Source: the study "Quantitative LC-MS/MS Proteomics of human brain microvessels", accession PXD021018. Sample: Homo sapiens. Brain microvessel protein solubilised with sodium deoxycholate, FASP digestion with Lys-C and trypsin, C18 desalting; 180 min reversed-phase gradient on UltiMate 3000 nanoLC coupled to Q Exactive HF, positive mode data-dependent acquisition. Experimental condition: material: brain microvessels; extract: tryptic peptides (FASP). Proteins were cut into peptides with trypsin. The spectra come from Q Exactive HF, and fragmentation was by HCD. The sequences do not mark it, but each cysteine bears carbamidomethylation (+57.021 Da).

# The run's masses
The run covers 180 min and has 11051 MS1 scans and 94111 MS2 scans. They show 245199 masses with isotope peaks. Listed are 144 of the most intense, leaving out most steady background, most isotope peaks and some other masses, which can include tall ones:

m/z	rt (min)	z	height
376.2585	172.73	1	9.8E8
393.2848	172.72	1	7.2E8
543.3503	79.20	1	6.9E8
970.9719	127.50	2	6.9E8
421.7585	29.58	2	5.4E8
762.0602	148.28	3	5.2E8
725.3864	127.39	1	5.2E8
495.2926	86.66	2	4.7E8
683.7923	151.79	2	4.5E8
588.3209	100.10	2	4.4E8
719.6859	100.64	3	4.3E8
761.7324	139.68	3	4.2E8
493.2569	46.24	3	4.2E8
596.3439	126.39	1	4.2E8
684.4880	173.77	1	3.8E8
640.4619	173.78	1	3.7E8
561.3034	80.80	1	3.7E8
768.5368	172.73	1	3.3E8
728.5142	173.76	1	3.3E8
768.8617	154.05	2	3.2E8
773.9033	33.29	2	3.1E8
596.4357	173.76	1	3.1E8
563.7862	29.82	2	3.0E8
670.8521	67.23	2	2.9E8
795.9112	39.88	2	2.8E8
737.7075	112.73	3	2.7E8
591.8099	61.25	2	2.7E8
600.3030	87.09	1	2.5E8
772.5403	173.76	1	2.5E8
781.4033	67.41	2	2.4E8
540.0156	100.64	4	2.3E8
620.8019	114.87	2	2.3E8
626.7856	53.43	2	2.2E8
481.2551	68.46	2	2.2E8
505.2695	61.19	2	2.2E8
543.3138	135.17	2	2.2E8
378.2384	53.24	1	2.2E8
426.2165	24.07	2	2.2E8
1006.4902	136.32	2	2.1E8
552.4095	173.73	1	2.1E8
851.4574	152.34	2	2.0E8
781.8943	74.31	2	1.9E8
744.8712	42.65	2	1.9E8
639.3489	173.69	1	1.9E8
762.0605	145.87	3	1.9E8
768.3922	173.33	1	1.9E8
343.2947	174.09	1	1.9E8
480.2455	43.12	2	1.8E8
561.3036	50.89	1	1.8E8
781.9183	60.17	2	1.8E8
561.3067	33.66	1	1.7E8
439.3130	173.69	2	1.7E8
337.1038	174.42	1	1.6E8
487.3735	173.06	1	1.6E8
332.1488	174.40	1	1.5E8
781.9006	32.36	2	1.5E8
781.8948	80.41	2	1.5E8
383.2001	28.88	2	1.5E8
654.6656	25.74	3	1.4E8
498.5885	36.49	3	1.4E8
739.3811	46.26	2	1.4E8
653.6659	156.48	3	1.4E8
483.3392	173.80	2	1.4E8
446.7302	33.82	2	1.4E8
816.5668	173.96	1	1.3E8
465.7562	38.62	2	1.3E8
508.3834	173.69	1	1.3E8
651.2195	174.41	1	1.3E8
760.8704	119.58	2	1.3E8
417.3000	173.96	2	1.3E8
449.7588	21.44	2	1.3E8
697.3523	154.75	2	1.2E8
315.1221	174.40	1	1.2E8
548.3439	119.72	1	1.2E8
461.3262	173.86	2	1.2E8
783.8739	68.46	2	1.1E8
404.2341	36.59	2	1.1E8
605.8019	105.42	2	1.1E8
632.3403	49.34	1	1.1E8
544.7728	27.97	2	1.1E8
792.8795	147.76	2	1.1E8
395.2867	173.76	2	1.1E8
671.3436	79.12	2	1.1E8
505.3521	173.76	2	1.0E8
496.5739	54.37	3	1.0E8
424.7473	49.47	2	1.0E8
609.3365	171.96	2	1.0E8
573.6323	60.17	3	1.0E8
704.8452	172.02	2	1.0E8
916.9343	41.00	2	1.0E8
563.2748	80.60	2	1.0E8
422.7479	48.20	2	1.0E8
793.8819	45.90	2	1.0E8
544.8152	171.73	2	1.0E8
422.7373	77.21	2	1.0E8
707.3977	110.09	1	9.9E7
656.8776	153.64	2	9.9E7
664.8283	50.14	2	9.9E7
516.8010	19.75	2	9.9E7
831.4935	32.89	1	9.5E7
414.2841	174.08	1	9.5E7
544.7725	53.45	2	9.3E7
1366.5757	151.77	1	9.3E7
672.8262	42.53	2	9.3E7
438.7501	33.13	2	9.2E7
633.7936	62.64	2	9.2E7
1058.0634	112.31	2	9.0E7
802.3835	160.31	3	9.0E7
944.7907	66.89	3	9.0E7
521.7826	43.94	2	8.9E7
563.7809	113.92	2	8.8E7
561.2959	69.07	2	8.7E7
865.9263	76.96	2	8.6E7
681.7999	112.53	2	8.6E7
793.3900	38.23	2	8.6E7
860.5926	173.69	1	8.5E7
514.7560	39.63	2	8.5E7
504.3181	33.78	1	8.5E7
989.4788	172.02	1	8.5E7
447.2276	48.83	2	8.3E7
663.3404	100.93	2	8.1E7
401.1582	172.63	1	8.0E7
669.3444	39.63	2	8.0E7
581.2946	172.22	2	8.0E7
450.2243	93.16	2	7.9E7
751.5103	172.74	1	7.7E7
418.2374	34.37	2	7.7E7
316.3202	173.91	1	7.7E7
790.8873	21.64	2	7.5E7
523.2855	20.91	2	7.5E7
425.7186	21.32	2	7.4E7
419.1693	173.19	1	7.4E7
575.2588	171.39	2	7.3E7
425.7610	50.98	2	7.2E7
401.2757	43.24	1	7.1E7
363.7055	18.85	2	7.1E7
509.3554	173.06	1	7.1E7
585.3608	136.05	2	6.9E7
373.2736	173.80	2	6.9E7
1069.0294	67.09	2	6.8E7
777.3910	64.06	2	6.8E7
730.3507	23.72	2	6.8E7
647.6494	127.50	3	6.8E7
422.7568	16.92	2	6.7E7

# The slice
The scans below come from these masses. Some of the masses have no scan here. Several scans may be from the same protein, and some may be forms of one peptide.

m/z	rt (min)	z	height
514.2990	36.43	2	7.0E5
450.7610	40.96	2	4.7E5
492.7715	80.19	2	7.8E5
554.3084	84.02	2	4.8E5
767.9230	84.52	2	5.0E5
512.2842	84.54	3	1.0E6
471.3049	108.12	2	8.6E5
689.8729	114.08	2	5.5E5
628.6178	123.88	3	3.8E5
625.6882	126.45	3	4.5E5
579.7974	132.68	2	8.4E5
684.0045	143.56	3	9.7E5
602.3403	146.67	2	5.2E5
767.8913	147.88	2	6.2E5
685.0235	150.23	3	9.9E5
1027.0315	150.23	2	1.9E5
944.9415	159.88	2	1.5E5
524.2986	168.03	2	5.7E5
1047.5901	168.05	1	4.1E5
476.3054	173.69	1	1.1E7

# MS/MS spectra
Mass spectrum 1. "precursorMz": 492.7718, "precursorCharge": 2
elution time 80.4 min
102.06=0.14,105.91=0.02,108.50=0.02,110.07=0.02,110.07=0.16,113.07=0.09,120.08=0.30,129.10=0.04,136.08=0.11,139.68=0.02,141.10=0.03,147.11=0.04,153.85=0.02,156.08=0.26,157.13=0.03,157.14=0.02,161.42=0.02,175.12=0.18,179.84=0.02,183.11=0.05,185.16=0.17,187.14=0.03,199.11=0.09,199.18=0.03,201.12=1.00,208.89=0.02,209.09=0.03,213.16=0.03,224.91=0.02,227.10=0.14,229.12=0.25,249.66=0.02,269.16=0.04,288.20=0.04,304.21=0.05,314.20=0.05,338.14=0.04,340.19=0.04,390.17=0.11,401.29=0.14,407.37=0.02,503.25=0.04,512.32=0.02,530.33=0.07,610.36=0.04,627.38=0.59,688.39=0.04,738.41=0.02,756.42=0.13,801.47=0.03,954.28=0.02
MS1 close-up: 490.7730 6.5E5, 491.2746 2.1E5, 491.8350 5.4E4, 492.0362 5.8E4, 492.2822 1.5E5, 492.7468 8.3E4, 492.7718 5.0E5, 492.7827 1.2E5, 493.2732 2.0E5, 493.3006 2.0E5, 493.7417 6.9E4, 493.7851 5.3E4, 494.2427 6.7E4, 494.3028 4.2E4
Best match: DLEPELLR [very strong]
Fragment matches:
y1	175.12
y2	288.20
y3	401.29
y4	530.33
y5	627.38
y5²⁺	314.20
y6	756.42
b2	229.12
y4-H2O	512.32
y5-NH3	610.36
y6-H2O	738.41
a2	201.12
int EP-CO	199.11
int EP-H2O	209.09
int EP	227.10
int LEP	340.19
imm. E	102.06

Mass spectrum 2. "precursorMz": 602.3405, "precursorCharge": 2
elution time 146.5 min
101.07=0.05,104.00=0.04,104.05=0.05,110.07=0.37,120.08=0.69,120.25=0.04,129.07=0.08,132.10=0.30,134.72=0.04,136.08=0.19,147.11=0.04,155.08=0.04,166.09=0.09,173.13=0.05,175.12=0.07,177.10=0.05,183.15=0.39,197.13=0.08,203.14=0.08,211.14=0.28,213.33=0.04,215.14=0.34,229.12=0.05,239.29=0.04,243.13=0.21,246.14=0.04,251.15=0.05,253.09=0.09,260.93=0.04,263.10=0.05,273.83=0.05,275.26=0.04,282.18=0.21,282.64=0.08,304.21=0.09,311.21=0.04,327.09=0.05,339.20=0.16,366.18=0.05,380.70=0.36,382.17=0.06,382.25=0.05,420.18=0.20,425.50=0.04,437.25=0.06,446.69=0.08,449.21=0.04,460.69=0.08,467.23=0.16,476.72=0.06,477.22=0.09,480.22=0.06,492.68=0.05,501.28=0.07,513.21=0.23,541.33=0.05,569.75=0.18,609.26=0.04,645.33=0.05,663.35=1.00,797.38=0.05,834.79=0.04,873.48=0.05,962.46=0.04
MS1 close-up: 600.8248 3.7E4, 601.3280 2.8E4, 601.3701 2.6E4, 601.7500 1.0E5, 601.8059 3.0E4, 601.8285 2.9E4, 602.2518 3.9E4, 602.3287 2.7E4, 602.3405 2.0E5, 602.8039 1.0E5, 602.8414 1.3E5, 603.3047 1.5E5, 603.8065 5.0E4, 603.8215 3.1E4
Best match: HDTLPVPLAGAL [very strong]
Fragment matches:
y1	132.10
y2	203.14
y6	541.33
b2	253.09
b4	467.23
b6	663.35
b7²⁺	380.70
b8	873.48
b8²⁺	437.25
b10²⁺	501.28
b4-H2O	449.21
b6-H2O	645.33
int PLA	282.18
int PLAG	339.20
imm. H	110.07

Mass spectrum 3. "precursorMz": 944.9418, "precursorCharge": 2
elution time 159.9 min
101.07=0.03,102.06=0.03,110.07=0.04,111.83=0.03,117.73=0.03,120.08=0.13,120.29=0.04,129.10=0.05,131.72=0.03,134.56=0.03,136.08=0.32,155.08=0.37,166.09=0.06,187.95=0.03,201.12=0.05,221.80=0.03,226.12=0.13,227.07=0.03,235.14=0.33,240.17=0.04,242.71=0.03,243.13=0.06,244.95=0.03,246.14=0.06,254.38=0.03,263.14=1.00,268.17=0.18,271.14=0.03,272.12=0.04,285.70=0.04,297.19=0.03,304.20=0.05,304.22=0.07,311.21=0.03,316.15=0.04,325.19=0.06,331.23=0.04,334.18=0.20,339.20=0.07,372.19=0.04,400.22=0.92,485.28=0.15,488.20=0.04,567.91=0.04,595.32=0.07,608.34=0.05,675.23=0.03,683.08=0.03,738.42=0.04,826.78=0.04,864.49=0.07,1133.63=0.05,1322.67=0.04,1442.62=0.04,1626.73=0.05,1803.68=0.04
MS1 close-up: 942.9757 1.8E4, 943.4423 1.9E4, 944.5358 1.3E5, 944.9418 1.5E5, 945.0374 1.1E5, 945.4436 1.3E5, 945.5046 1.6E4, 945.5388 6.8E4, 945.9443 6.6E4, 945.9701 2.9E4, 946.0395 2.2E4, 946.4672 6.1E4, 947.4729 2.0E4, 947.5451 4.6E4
Best match: VYALDETWHPDLGEPF [very weak]
Fragment matches:
y1	166.09
y12	1442.62
b2	263.14
b3	334.18
b14	1626.73
a2	235.14
imm. E	102.06
imm. H	110.07
imm. F	120.08
imm. Y	136.08

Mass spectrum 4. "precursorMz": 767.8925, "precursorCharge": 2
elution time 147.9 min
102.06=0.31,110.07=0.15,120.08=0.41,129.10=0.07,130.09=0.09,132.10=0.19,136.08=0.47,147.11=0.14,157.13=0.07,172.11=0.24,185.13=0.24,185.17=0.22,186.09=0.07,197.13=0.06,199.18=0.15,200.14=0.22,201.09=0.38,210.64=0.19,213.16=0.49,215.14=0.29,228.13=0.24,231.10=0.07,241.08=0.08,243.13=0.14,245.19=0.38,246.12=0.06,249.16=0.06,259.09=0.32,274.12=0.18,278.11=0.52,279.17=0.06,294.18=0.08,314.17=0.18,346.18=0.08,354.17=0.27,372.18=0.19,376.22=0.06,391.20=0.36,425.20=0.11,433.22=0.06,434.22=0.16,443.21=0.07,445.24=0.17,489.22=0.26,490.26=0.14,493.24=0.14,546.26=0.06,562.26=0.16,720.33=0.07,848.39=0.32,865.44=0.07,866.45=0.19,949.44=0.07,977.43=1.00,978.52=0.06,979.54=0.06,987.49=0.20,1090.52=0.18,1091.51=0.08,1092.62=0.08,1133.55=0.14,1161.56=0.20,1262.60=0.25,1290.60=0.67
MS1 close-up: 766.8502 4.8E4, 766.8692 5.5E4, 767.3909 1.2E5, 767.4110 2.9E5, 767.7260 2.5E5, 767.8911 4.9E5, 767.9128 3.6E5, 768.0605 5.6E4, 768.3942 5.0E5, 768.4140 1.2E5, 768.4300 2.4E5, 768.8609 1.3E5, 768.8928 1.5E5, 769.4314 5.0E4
Best match: RFEETGQELAELL [very strong]
Fragment matches:
y1	132.10
y2	245.19
b3	433.22
b4	562.26
b6	720.33
b7	848.39
b8	977.43
b8²⁺	489.22
b9	1090.52
b10	1161.56
b11	1290.60
a8	949.44
a11	1262.60
int ELA	314.17
int ELAE	443.21
imm. E	102.06
imm. F	120.08

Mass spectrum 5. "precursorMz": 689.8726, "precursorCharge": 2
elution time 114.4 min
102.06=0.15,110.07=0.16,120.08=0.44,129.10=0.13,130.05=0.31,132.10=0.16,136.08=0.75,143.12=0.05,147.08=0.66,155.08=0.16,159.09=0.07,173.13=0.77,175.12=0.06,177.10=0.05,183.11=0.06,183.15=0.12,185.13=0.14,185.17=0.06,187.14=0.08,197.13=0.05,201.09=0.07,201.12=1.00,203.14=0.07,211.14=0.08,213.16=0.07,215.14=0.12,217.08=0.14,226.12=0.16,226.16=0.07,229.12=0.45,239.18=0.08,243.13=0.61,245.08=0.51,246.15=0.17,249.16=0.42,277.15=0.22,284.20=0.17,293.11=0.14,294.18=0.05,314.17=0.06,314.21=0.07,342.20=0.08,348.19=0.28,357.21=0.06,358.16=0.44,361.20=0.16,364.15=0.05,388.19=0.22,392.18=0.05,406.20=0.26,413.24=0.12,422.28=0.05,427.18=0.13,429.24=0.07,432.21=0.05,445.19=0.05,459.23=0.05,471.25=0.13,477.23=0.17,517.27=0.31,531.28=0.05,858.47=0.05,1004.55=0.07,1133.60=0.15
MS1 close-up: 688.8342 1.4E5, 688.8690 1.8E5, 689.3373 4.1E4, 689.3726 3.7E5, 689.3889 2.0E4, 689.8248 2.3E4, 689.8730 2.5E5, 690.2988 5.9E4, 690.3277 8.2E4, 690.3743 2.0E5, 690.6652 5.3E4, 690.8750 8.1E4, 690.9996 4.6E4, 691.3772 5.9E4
Best match: KPPVPLDWAEVQ [moderate]
Fragment matches:
y1	147.08
y2	246.15
b2	226.16
b4	422.28
b9	1004.55
b10	1133.60
y1-NH3	130.05
y2-NH3	229.12
y3-NH3	358.16
int PPV	294.18
imm. E	102.06
imm. W	159.09

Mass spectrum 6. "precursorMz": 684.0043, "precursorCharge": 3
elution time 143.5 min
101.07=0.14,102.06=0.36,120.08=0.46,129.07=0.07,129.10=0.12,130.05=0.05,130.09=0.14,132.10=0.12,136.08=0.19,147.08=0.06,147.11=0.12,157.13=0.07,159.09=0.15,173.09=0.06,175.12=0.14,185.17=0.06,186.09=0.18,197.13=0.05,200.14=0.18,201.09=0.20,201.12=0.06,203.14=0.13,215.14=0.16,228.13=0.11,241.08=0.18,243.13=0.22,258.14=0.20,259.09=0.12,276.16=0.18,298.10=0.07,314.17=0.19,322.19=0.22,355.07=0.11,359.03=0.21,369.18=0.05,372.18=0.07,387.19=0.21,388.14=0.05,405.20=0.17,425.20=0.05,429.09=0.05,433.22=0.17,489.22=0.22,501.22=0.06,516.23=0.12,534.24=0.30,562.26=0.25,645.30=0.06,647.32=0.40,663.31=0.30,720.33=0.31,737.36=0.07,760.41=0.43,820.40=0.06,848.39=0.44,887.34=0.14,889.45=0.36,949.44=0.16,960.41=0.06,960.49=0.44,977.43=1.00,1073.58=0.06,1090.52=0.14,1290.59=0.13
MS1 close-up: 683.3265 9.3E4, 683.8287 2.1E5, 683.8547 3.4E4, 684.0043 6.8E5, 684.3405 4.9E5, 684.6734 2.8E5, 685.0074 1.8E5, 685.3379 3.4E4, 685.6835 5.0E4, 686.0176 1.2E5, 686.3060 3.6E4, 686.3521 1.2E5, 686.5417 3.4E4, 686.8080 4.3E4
Relative to scan 4, this peptide measures about 515.22 Da heavier. The peaks in common include that scan's b3, b4, b6, b7, b8, b8²⁺, b9 and b11. Moved by the same mass: that scan's y1 to 647.32 (y5 here), y2 to 760.41 (y6 here).
Best match: RFEETGQELAELLEEEK [very strong]
Fragment matches:
y1	147.11
y2	276.16
y3	405.20
y4	534.24
y5	647.32
y6	760.41
y7	889.45
y8	960.49
y9	1073.58
b3	433.22
b4	562.26
b5	663.31
b6	720.33
b7	848.39
b8	977.43
b8²⁺	489.22
b9	1090.52
b11	1290.59
y1-H2O	129.10
y1-NH3	130.09
y2-H2O	258.14
y3-H2O	387.19
y4-H2O	516.23
b5-H2O	645.30
b8-NH3	960.41
a7	820.40
a8	949.44
int AE-CO	173.09
int GQ	186.09
int AE	201.09
int EL-CO	215.14
int EE-H2O	241.08
int EL	243.13
int EE	259.09
int ELA	314.17
int LEE	372.18
int EEE	388.14
int LEEE	501.22
imm. Q	101.07
imm. E	102.06
imm. F	120.08

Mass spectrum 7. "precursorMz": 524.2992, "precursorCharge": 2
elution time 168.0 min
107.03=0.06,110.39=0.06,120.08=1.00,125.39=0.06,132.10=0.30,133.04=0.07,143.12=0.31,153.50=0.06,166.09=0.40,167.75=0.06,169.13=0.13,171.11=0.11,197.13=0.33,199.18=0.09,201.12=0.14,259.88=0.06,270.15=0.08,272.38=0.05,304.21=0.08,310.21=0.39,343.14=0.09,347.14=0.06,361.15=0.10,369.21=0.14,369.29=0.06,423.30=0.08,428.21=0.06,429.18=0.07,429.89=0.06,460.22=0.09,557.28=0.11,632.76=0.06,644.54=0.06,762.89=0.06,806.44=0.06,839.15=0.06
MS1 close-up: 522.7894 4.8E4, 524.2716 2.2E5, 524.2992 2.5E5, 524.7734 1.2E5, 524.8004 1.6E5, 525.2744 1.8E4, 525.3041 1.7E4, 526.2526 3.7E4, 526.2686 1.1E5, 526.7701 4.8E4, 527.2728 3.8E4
Best match: LSCVPVLIF [very strong]
Fragment matches:
y1	166.09
b2	201.12
b3	361.15
b4	460.22
b5	557.28
b3-H2O	343.14
int PVL	310.21
int SCV	347.14
int PVLI	423.30
imm. F	120.08
imm. C(cam)	133.04

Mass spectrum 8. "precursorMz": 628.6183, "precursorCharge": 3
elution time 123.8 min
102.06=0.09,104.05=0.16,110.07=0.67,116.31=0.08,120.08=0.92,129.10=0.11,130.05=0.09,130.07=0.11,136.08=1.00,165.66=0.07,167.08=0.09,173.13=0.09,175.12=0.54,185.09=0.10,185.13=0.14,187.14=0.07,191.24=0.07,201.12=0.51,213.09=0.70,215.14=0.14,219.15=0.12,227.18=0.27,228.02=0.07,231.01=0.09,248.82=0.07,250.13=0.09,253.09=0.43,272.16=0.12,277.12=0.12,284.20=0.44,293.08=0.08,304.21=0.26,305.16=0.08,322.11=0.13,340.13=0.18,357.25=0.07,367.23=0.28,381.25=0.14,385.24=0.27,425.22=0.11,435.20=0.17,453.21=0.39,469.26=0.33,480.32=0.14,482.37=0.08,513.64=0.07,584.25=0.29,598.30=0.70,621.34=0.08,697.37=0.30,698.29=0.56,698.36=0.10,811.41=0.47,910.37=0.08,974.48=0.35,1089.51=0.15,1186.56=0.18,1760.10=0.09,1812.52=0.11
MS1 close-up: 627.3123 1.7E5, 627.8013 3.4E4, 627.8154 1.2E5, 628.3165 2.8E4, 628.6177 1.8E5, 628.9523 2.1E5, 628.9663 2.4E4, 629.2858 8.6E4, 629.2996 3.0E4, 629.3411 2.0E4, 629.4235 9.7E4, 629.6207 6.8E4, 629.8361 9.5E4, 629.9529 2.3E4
Best match: HDSIMNPDYNVEFFR [very strong]
Fragment matches:
y1	175.12
y3	469.26
y4	598.30
y5	697.37
y6	811.41
y7	974.48
y8	1089.51
y9	1186.56
b2	253.09
b3	340.13
b4	453.21
b5	584.25
b6	698.29
b8	910.37
y2-NH3	305.16
b3-H2O	322.11
b4-H2O	435.20
a4	425.22
int SI-CO	173.13
int PD-CO	185.09
int SI	201.12
int PD	213.09
int EF	277.12
imm. E	102.06
imm. M	104.05
imm. H	110.07
imm. F	120.08
imm. Y	136.08

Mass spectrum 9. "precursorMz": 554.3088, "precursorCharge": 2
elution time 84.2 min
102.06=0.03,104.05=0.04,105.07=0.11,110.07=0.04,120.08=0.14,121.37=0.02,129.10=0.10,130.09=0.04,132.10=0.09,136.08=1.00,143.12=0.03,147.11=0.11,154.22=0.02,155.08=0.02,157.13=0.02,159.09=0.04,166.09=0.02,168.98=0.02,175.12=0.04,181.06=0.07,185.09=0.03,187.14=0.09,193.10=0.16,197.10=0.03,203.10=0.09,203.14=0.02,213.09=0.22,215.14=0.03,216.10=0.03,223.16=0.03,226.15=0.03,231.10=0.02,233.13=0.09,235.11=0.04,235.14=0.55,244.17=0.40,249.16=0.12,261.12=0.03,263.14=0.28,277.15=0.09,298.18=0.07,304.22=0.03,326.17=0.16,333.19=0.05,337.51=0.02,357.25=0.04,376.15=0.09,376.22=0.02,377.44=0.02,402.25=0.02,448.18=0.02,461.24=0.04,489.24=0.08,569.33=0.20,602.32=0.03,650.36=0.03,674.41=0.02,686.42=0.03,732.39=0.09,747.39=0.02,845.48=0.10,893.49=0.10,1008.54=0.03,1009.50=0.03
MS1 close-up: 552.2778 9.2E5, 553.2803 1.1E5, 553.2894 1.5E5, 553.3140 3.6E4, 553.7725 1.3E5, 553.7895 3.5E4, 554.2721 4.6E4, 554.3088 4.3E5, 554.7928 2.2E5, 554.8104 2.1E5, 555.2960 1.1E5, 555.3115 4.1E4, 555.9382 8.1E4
Best match: VYLYPDIPK [very strong]
Fragment matches:
y1	147.11
y2	244.17
y3	357.25
y5	569.33
y6	732.39
y7	845.48
y8	1008.54
b2	263.14
b3	376.22
y1-H2O	129.10
y1-NH3	130.09
y2-H2O	226.15
a2	235.14
int PD-CO	185.09
int PD	213.09
int YP-CO	233.13
int YL-CO	249.16
int YP	261.12
int YL	277.15
int PDI	326.17
int YPD	376.15
int LYPD	489.24
imm. Y	136.08

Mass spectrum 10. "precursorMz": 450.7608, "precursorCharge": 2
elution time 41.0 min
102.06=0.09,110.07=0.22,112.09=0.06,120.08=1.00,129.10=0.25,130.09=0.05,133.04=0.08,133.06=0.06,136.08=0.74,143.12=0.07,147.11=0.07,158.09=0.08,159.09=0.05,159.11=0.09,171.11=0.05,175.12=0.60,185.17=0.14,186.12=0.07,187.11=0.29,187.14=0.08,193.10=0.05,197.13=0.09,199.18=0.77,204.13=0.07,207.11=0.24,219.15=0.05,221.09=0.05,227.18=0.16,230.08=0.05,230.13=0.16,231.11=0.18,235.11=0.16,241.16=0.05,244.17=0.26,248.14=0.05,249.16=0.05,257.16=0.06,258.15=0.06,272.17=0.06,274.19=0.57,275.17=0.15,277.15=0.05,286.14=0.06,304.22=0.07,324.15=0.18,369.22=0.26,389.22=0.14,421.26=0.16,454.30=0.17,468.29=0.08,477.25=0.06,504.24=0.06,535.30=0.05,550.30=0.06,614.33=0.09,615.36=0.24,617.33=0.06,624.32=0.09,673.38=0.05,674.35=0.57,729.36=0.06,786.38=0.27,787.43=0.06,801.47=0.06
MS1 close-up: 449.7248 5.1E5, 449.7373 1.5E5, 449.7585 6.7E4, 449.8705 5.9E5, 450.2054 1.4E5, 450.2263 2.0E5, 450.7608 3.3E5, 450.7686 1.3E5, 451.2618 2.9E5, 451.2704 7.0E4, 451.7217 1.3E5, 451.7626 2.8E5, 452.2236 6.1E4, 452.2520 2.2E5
Best match: LLGLDNAGK [very strong]
Fragment matches:
y1	147.11
y2	204.13
y3	275.17
y4	389.22
y5	504.24
y6	617.33
y7	674.35
y8	787.43
b2	227.18
y1-H2O	129.10
y1-NH3	130.09
y2-H2O	186.12
y2-NH3	187.11
y3-H2O	257.16
y3-NH3	258.15
a2	199.18
int GLD	286.14

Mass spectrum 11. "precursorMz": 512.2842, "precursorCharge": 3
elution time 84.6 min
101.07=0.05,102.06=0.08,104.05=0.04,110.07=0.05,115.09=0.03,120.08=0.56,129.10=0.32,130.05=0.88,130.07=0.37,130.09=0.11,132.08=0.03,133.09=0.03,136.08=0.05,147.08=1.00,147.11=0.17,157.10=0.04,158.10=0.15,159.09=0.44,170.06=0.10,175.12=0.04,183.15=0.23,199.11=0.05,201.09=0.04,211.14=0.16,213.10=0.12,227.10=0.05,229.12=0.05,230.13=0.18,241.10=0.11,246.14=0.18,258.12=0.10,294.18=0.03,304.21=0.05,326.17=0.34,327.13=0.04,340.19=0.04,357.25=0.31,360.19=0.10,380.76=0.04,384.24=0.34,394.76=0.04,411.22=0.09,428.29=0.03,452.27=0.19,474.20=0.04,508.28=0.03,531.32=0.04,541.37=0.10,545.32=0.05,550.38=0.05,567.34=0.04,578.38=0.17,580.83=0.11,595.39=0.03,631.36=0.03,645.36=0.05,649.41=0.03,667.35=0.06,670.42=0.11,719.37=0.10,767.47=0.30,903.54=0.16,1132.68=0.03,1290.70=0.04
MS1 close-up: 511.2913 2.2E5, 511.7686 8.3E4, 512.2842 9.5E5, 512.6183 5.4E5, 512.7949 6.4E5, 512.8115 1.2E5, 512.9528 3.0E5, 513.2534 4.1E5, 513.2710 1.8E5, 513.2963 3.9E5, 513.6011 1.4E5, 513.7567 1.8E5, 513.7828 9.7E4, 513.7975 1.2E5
Best match: RKPPVPLDWAEVQ [very strong]
Fragment matches:
y1	147.08
y2	246.14
b5	578.38
b7²⁺	394.76
b8	903.54
b8²⁺	452.27
b9²⁺	545.32
b10²⁺	580.83
b11²⁺	645.36
y1-NH3	130.05
y2-NH3	229.12
a5	550.38
int PPV	294.18
int PLD	326.17
imm. Q	101.07
imm. E	102.06
imm. W	159.09

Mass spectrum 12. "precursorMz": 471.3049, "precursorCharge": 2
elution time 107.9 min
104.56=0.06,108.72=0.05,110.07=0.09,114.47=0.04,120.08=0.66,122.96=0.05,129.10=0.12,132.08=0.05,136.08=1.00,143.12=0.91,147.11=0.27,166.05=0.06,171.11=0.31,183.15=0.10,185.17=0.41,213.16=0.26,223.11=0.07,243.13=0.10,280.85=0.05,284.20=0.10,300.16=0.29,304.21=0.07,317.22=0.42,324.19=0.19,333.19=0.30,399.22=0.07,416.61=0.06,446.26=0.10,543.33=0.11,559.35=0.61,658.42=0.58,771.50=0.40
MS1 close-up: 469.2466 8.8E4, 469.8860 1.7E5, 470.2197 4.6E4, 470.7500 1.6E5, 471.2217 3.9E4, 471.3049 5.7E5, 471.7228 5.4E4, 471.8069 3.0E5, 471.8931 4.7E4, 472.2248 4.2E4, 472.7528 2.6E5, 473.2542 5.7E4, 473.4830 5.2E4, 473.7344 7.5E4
Best match: GLIVLEGLK [very strong]
Fragment matches:
y1	147.11
y3	317.22
y4	446.26
y5	559.35
y6	658.42
y7	771.50
b2	171.11
b3	284.20
y1-H2O	129.10
a2	143.12
int IV-CO	185.17
int IV	213.16
int LE	243.13
int LEG	300.16
int VLEG	399.22

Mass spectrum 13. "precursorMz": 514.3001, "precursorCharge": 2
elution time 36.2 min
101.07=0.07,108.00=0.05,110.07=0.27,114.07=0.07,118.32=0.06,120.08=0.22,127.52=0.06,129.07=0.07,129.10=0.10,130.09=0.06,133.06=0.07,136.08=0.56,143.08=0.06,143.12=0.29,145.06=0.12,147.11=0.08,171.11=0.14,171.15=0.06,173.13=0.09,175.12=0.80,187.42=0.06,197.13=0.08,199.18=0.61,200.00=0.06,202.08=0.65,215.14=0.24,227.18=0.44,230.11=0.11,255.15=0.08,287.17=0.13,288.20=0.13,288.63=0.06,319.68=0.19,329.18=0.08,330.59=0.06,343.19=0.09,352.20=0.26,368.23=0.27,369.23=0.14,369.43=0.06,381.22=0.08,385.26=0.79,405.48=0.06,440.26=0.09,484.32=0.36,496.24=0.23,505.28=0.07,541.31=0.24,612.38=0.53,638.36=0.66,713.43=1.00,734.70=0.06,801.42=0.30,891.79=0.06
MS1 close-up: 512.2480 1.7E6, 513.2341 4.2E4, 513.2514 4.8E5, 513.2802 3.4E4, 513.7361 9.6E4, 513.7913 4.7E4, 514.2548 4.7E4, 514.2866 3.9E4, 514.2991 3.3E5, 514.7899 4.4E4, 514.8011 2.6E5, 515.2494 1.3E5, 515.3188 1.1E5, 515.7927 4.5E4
Best match: SGGLTQVPLR [very strong]
Fragment matches:
y1	175.12
y2	288.20
y3	385.26
y4	484.32
y5	612.38
y6	713.43
b2	145.06
b3	202.08
y3-NH3	368.23
int GL-CO	143.12
int GL	171.11
int VP	197.13
int LT	215.14
int TQ	230.11
int TQV	329.18
imm. Q	101.07

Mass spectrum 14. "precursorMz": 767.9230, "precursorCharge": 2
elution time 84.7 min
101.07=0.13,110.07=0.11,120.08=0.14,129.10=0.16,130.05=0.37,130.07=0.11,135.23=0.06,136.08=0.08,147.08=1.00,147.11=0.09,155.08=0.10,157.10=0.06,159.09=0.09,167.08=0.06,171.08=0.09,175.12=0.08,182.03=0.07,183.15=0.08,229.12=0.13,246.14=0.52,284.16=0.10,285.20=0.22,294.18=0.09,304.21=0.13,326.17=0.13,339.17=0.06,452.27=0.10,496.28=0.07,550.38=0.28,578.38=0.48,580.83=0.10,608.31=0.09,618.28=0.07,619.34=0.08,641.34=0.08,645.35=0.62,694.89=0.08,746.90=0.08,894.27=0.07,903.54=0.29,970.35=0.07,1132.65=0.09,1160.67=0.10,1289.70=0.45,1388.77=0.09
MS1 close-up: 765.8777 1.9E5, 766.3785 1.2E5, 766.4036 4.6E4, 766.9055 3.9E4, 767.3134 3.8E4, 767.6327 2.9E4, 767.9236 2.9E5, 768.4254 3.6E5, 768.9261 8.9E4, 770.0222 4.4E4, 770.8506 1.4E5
Same neutral mass as scan 11, in a different charge state and at about the same time. Shared peaks include that scan's b5, b8, b8²⁺, b10²⁺, b11²⁺, y1 and y2.
Best match: RKPPVPLDWAEVQ [very strong]
Fragment matches:
y1	147.08
y2	246.14
b2	285.20
b5	578.38
b8	903.54
b8²⁺	452.27
b10	1160.67
b10²⁺	580.83
b11	1289.70
b11²⁺	645.35
b12	1388.77
b12²⁺	694.89
y1-NH3	130.05
y2-NH3	229.12
a5	550.38
int PPV	294.18
int PLD	326.17
int PPVPLD	619.34
imm. Q	101.07
imm. W	159.09

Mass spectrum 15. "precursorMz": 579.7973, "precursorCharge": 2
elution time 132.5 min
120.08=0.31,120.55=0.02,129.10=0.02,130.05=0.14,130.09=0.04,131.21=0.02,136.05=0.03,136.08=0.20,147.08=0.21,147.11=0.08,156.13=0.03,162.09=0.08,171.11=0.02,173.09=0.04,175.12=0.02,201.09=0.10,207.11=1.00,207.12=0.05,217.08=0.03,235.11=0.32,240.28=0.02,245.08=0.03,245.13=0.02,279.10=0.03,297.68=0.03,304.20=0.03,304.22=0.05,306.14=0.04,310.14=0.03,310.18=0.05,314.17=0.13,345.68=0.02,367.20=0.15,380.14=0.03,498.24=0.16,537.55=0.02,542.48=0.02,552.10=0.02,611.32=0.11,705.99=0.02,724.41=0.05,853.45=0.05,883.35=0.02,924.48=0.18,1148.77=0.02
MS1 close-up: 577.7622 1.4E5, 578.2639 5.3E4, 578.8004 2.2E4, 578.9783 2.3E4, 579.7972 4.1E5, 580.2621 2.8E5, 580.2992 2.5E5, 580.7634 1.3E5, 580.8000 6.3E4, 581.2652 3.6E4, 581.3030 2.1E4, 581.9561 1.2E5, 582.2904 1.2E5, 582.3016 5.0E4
Best match: SFAEIIMGYK [very strong]
Fragment matches:
y1	147.11
y2	310.18
y3	367.20
y4	498.24
y5	611.32
y6	724.41
y7	853.45
y8	924.48
b2	235.11
b3	306.14
y1-H2O	129.10
y1-NH3	130.09
a2	207.11
int AE-CO	173.09
int AE	201.09
int IM	245.13
int AEI	314.17
imm. F	120.08
imm. Y	136.08

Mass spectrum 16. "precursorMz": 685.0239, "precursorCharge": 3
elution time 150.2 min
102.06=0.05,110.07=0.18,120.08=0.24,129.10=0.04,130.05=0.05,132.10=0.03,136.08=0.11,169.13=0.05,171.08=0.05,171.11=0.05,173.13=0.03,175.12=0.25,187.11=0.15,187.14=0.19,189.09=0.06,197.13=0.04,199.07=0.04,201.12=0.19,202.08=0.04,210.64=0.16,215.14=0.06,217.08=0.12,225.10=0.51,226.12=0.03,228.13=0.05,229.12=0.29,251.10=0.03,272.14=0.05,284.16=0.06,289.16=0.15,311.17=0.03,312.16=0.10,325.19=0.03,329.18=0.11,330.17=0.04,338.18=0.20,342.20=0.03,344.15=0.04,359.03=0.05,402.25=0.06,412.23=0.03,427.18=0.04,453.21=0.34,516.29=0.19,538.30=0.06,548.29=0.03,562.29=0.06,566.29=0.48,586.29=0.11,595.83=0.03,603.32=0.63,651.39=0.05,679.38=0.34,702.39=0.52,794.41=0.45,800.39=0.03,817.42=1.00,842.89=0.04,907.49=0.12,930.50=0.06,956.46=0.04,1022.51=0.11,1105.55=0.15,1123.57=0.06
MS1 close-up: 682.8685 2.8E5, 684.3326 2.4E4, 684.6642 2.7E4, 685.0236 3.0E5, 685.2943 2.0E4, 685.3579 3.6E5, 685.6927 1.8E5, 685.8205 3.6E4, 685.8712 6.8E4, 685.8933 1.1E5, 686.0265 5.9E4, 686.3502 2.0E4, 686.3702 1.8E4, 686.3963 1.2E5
Best match: SHIDLIDLDTIDVSNLNR [very strong]
Fragment matches:
y1	175.12
y2	289.16
y3	402.25
y4	516.29
y5	603.32
y6	702.39
y7	817.42
y8	930.50
b2	225.10
b3	338.18
b4	453.21
b5	566.29
b6	679.38
b7	794.41
b8	907.49
b9	1022.51
b10	1123.57
b10²⁺	562.29
y2-NH3	272.14
y5-NH3	586.29
y7-NH3	800.39
b5-H2O	548.29
b10-H2O	1105.55
a5	538.30
a6	651.39
int VS	187.11
int TI-CO	187.14
int DT-CO	189.09
int TI-H2O	197.13
int DT-H2O	199.07
int ID-CO	201.12
int SN	202.08
int TI	215.14
int DT	217.08
int NL	228.13
int ID	229.12
int LDT-H2O	312.16
int LDT	330.17
int IDL	342.20
int DLD	344.15
imm. H	110.07

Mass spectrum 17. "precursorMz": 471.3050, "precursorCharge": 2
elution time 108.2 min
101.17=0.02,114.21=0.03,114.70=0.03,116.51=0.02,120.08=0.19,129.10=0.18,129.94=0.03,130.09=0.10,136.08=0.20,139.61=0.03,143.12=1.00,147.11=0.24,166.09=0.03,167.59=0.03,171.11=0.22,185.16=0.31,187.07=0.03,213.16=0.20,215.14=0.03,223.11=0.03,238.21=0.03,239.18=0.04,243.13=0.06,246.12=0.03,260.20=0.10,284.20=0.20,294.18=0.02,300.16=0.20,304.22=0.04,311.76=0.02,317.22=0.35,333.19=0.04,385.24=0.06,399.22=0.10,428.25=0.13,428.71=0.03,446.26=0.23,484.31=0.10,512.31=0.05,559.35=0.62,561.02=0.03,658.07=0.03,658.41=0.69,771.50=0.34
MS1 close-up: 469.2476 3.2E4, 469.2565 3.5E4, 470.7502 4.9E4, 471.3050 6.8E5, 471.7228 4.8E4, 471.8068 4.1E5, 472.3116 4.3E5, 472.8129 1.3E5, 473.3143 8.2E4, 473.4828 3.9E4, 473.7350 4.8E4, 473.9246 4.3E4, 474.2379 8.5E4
Same precursor as scan 12 and at about the same time. Recurring here: scan 12's b2, b3, y1, y3, y4, y5, y6 and y7.
Best match: GLIVLEGLK [very strong]
Fragment matches:
y1	147.11
y2	260.20
y3	317.22
y4	446.26
y5	559.35
y6	658.41
y7	771.50
b2	171.11
b3	284.20
y1-H2O	129.10
y1-NH3	130.09
y4-H2O	428.25
a2	143.12
int IV-CO	185.16
int EG	187.07
int IV	213.16
int LE-CO	215.14
int LE	243.13
int LEG	300.16
int VLEG	399.22

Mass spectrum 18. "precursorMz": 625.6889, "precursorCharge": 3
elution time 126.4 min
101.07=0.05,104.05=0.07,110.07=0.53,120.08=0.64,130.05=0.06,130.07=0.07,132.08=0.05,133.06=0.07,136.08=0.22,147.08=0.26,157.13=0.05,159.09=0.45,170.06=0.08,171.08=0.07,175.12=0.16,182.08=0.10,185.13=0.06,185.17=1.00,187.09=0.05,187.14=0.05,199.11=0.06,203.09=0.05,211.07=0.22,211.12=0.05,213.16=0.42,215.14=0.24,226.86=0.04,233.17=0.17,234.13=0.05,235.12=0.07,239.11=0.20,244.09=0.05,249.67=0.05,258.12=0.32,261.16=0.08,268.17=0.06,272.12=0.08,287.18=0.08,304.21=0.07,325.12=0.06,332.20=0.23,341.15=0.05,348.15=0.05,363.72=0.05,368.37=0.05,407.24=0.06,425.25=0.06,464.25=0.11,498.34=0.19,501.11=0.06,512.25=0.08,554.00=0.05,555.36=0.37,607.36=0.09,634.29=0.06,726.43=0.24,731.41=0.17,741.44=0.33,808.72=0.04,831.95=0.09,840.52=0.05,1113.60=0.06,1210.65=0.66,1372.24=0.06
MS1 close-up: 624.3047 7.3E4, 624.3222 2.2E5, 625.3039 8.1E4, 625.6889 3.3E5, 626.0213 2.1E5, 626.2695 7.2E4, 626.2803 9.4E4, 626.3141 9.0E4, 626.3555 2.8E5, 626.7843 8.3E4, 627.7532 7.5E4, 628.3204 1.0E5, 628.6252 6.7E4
Best match: LVTLTHPSGEVWGPLIR [very strong]
Fragment matches:
y1	175.12
y4	498.34
y4²⁺	249.67
y5	555.36
y6	741.44
y7	840.52
y10	1113.60
y11	1210.65
y15²⁺	831.95
b2	213.16
b8²⁺	425.25
a2	185.17
int TL-CO	187.14
int TH-CO	211.12
int TL	215.14
int HP	235.12
int TH	239.11
int GPL	268.17
imm. H	110.07
imm. W	159.09

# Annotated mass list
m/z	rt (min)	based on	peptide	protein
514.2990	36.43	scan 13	SGGLTQVPLR	CHRD
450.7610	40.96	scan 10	LLGLDNAGK	ARL3 (or a close relative)
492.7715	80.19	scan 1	DLEPELLR	CHRD
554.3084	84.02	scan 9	VYLYPDIPK	STAT3
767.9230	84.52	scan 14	RKPPVPLDWAEVQ	UBA2
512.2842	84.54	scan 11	RKPPVPLDWAEVQ	UBA2
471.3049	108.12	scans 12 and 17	GLIVLEGLK	UBA2
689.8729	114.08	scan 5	KPPVPLDWAEVQ (uncertain)	UBA2, if the peptide is right
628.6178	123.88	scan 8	HDSIMNPDYNVEFFR	UBA2
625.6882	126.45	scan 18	LVTLTHPSGEVWGPLIR	CHRD
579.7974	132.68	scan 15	SFAEIIMGYK	STAT3
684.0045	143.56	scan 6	RFEETGQELAELLEEEK	ARL3
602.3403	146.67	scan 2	HDTLPVPLAGAL	CHRD
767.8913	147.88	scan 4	RFEETGQELAELL	ARL3
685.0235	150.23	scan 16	SHIDLIDLDTIDVSNLNR	UBA2
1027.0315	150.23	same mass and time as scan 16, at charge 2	SHIDLIDLDTIDVSNLNR	UBA2
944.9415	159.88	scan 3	VYALDETWHPDLGEPF (only a guess)	CHRD, if the peptide is right
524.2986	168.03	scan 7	LSCVPVLIF	ARL3
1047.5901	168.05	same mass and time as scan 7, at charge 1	LSCVPVLIF	ARL3
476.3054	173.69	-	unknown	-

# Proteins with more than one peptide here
- Scans 1, 2, 13 and 18: 4 peptides of Chordin (CHRD, Q9H2X0). These scans cover residues 258-274, 326-335, 531-542 and 613-620 of its 955 residues. Scan 3 may belong here too.
- Scans 4, 6, 7 and 10: 4 peptides of ADP-ribosylation factor-like protein 3 (ARL3, P36405). These scans cover residues 22-30 and 99-124 of its 182 residues. 1 of the peptides could also come from a close relative.
- Scans 8, 11, 12, 14, 16 and 17: 4 peptides of SUMO-activating enzyme subunit 2 (UBA2, Q9UBT2). These scans cover residues 42-59, 93-107, 276-288 and 396-404 of its 640 residues. Scan 5 may belong here too.
- Scans 9 and 15: 2 peptides of Signal transducer and activator of transcription 3 (STAT3, P40763). These scans cover residues 649-658 and 671-679 of its 770 residues.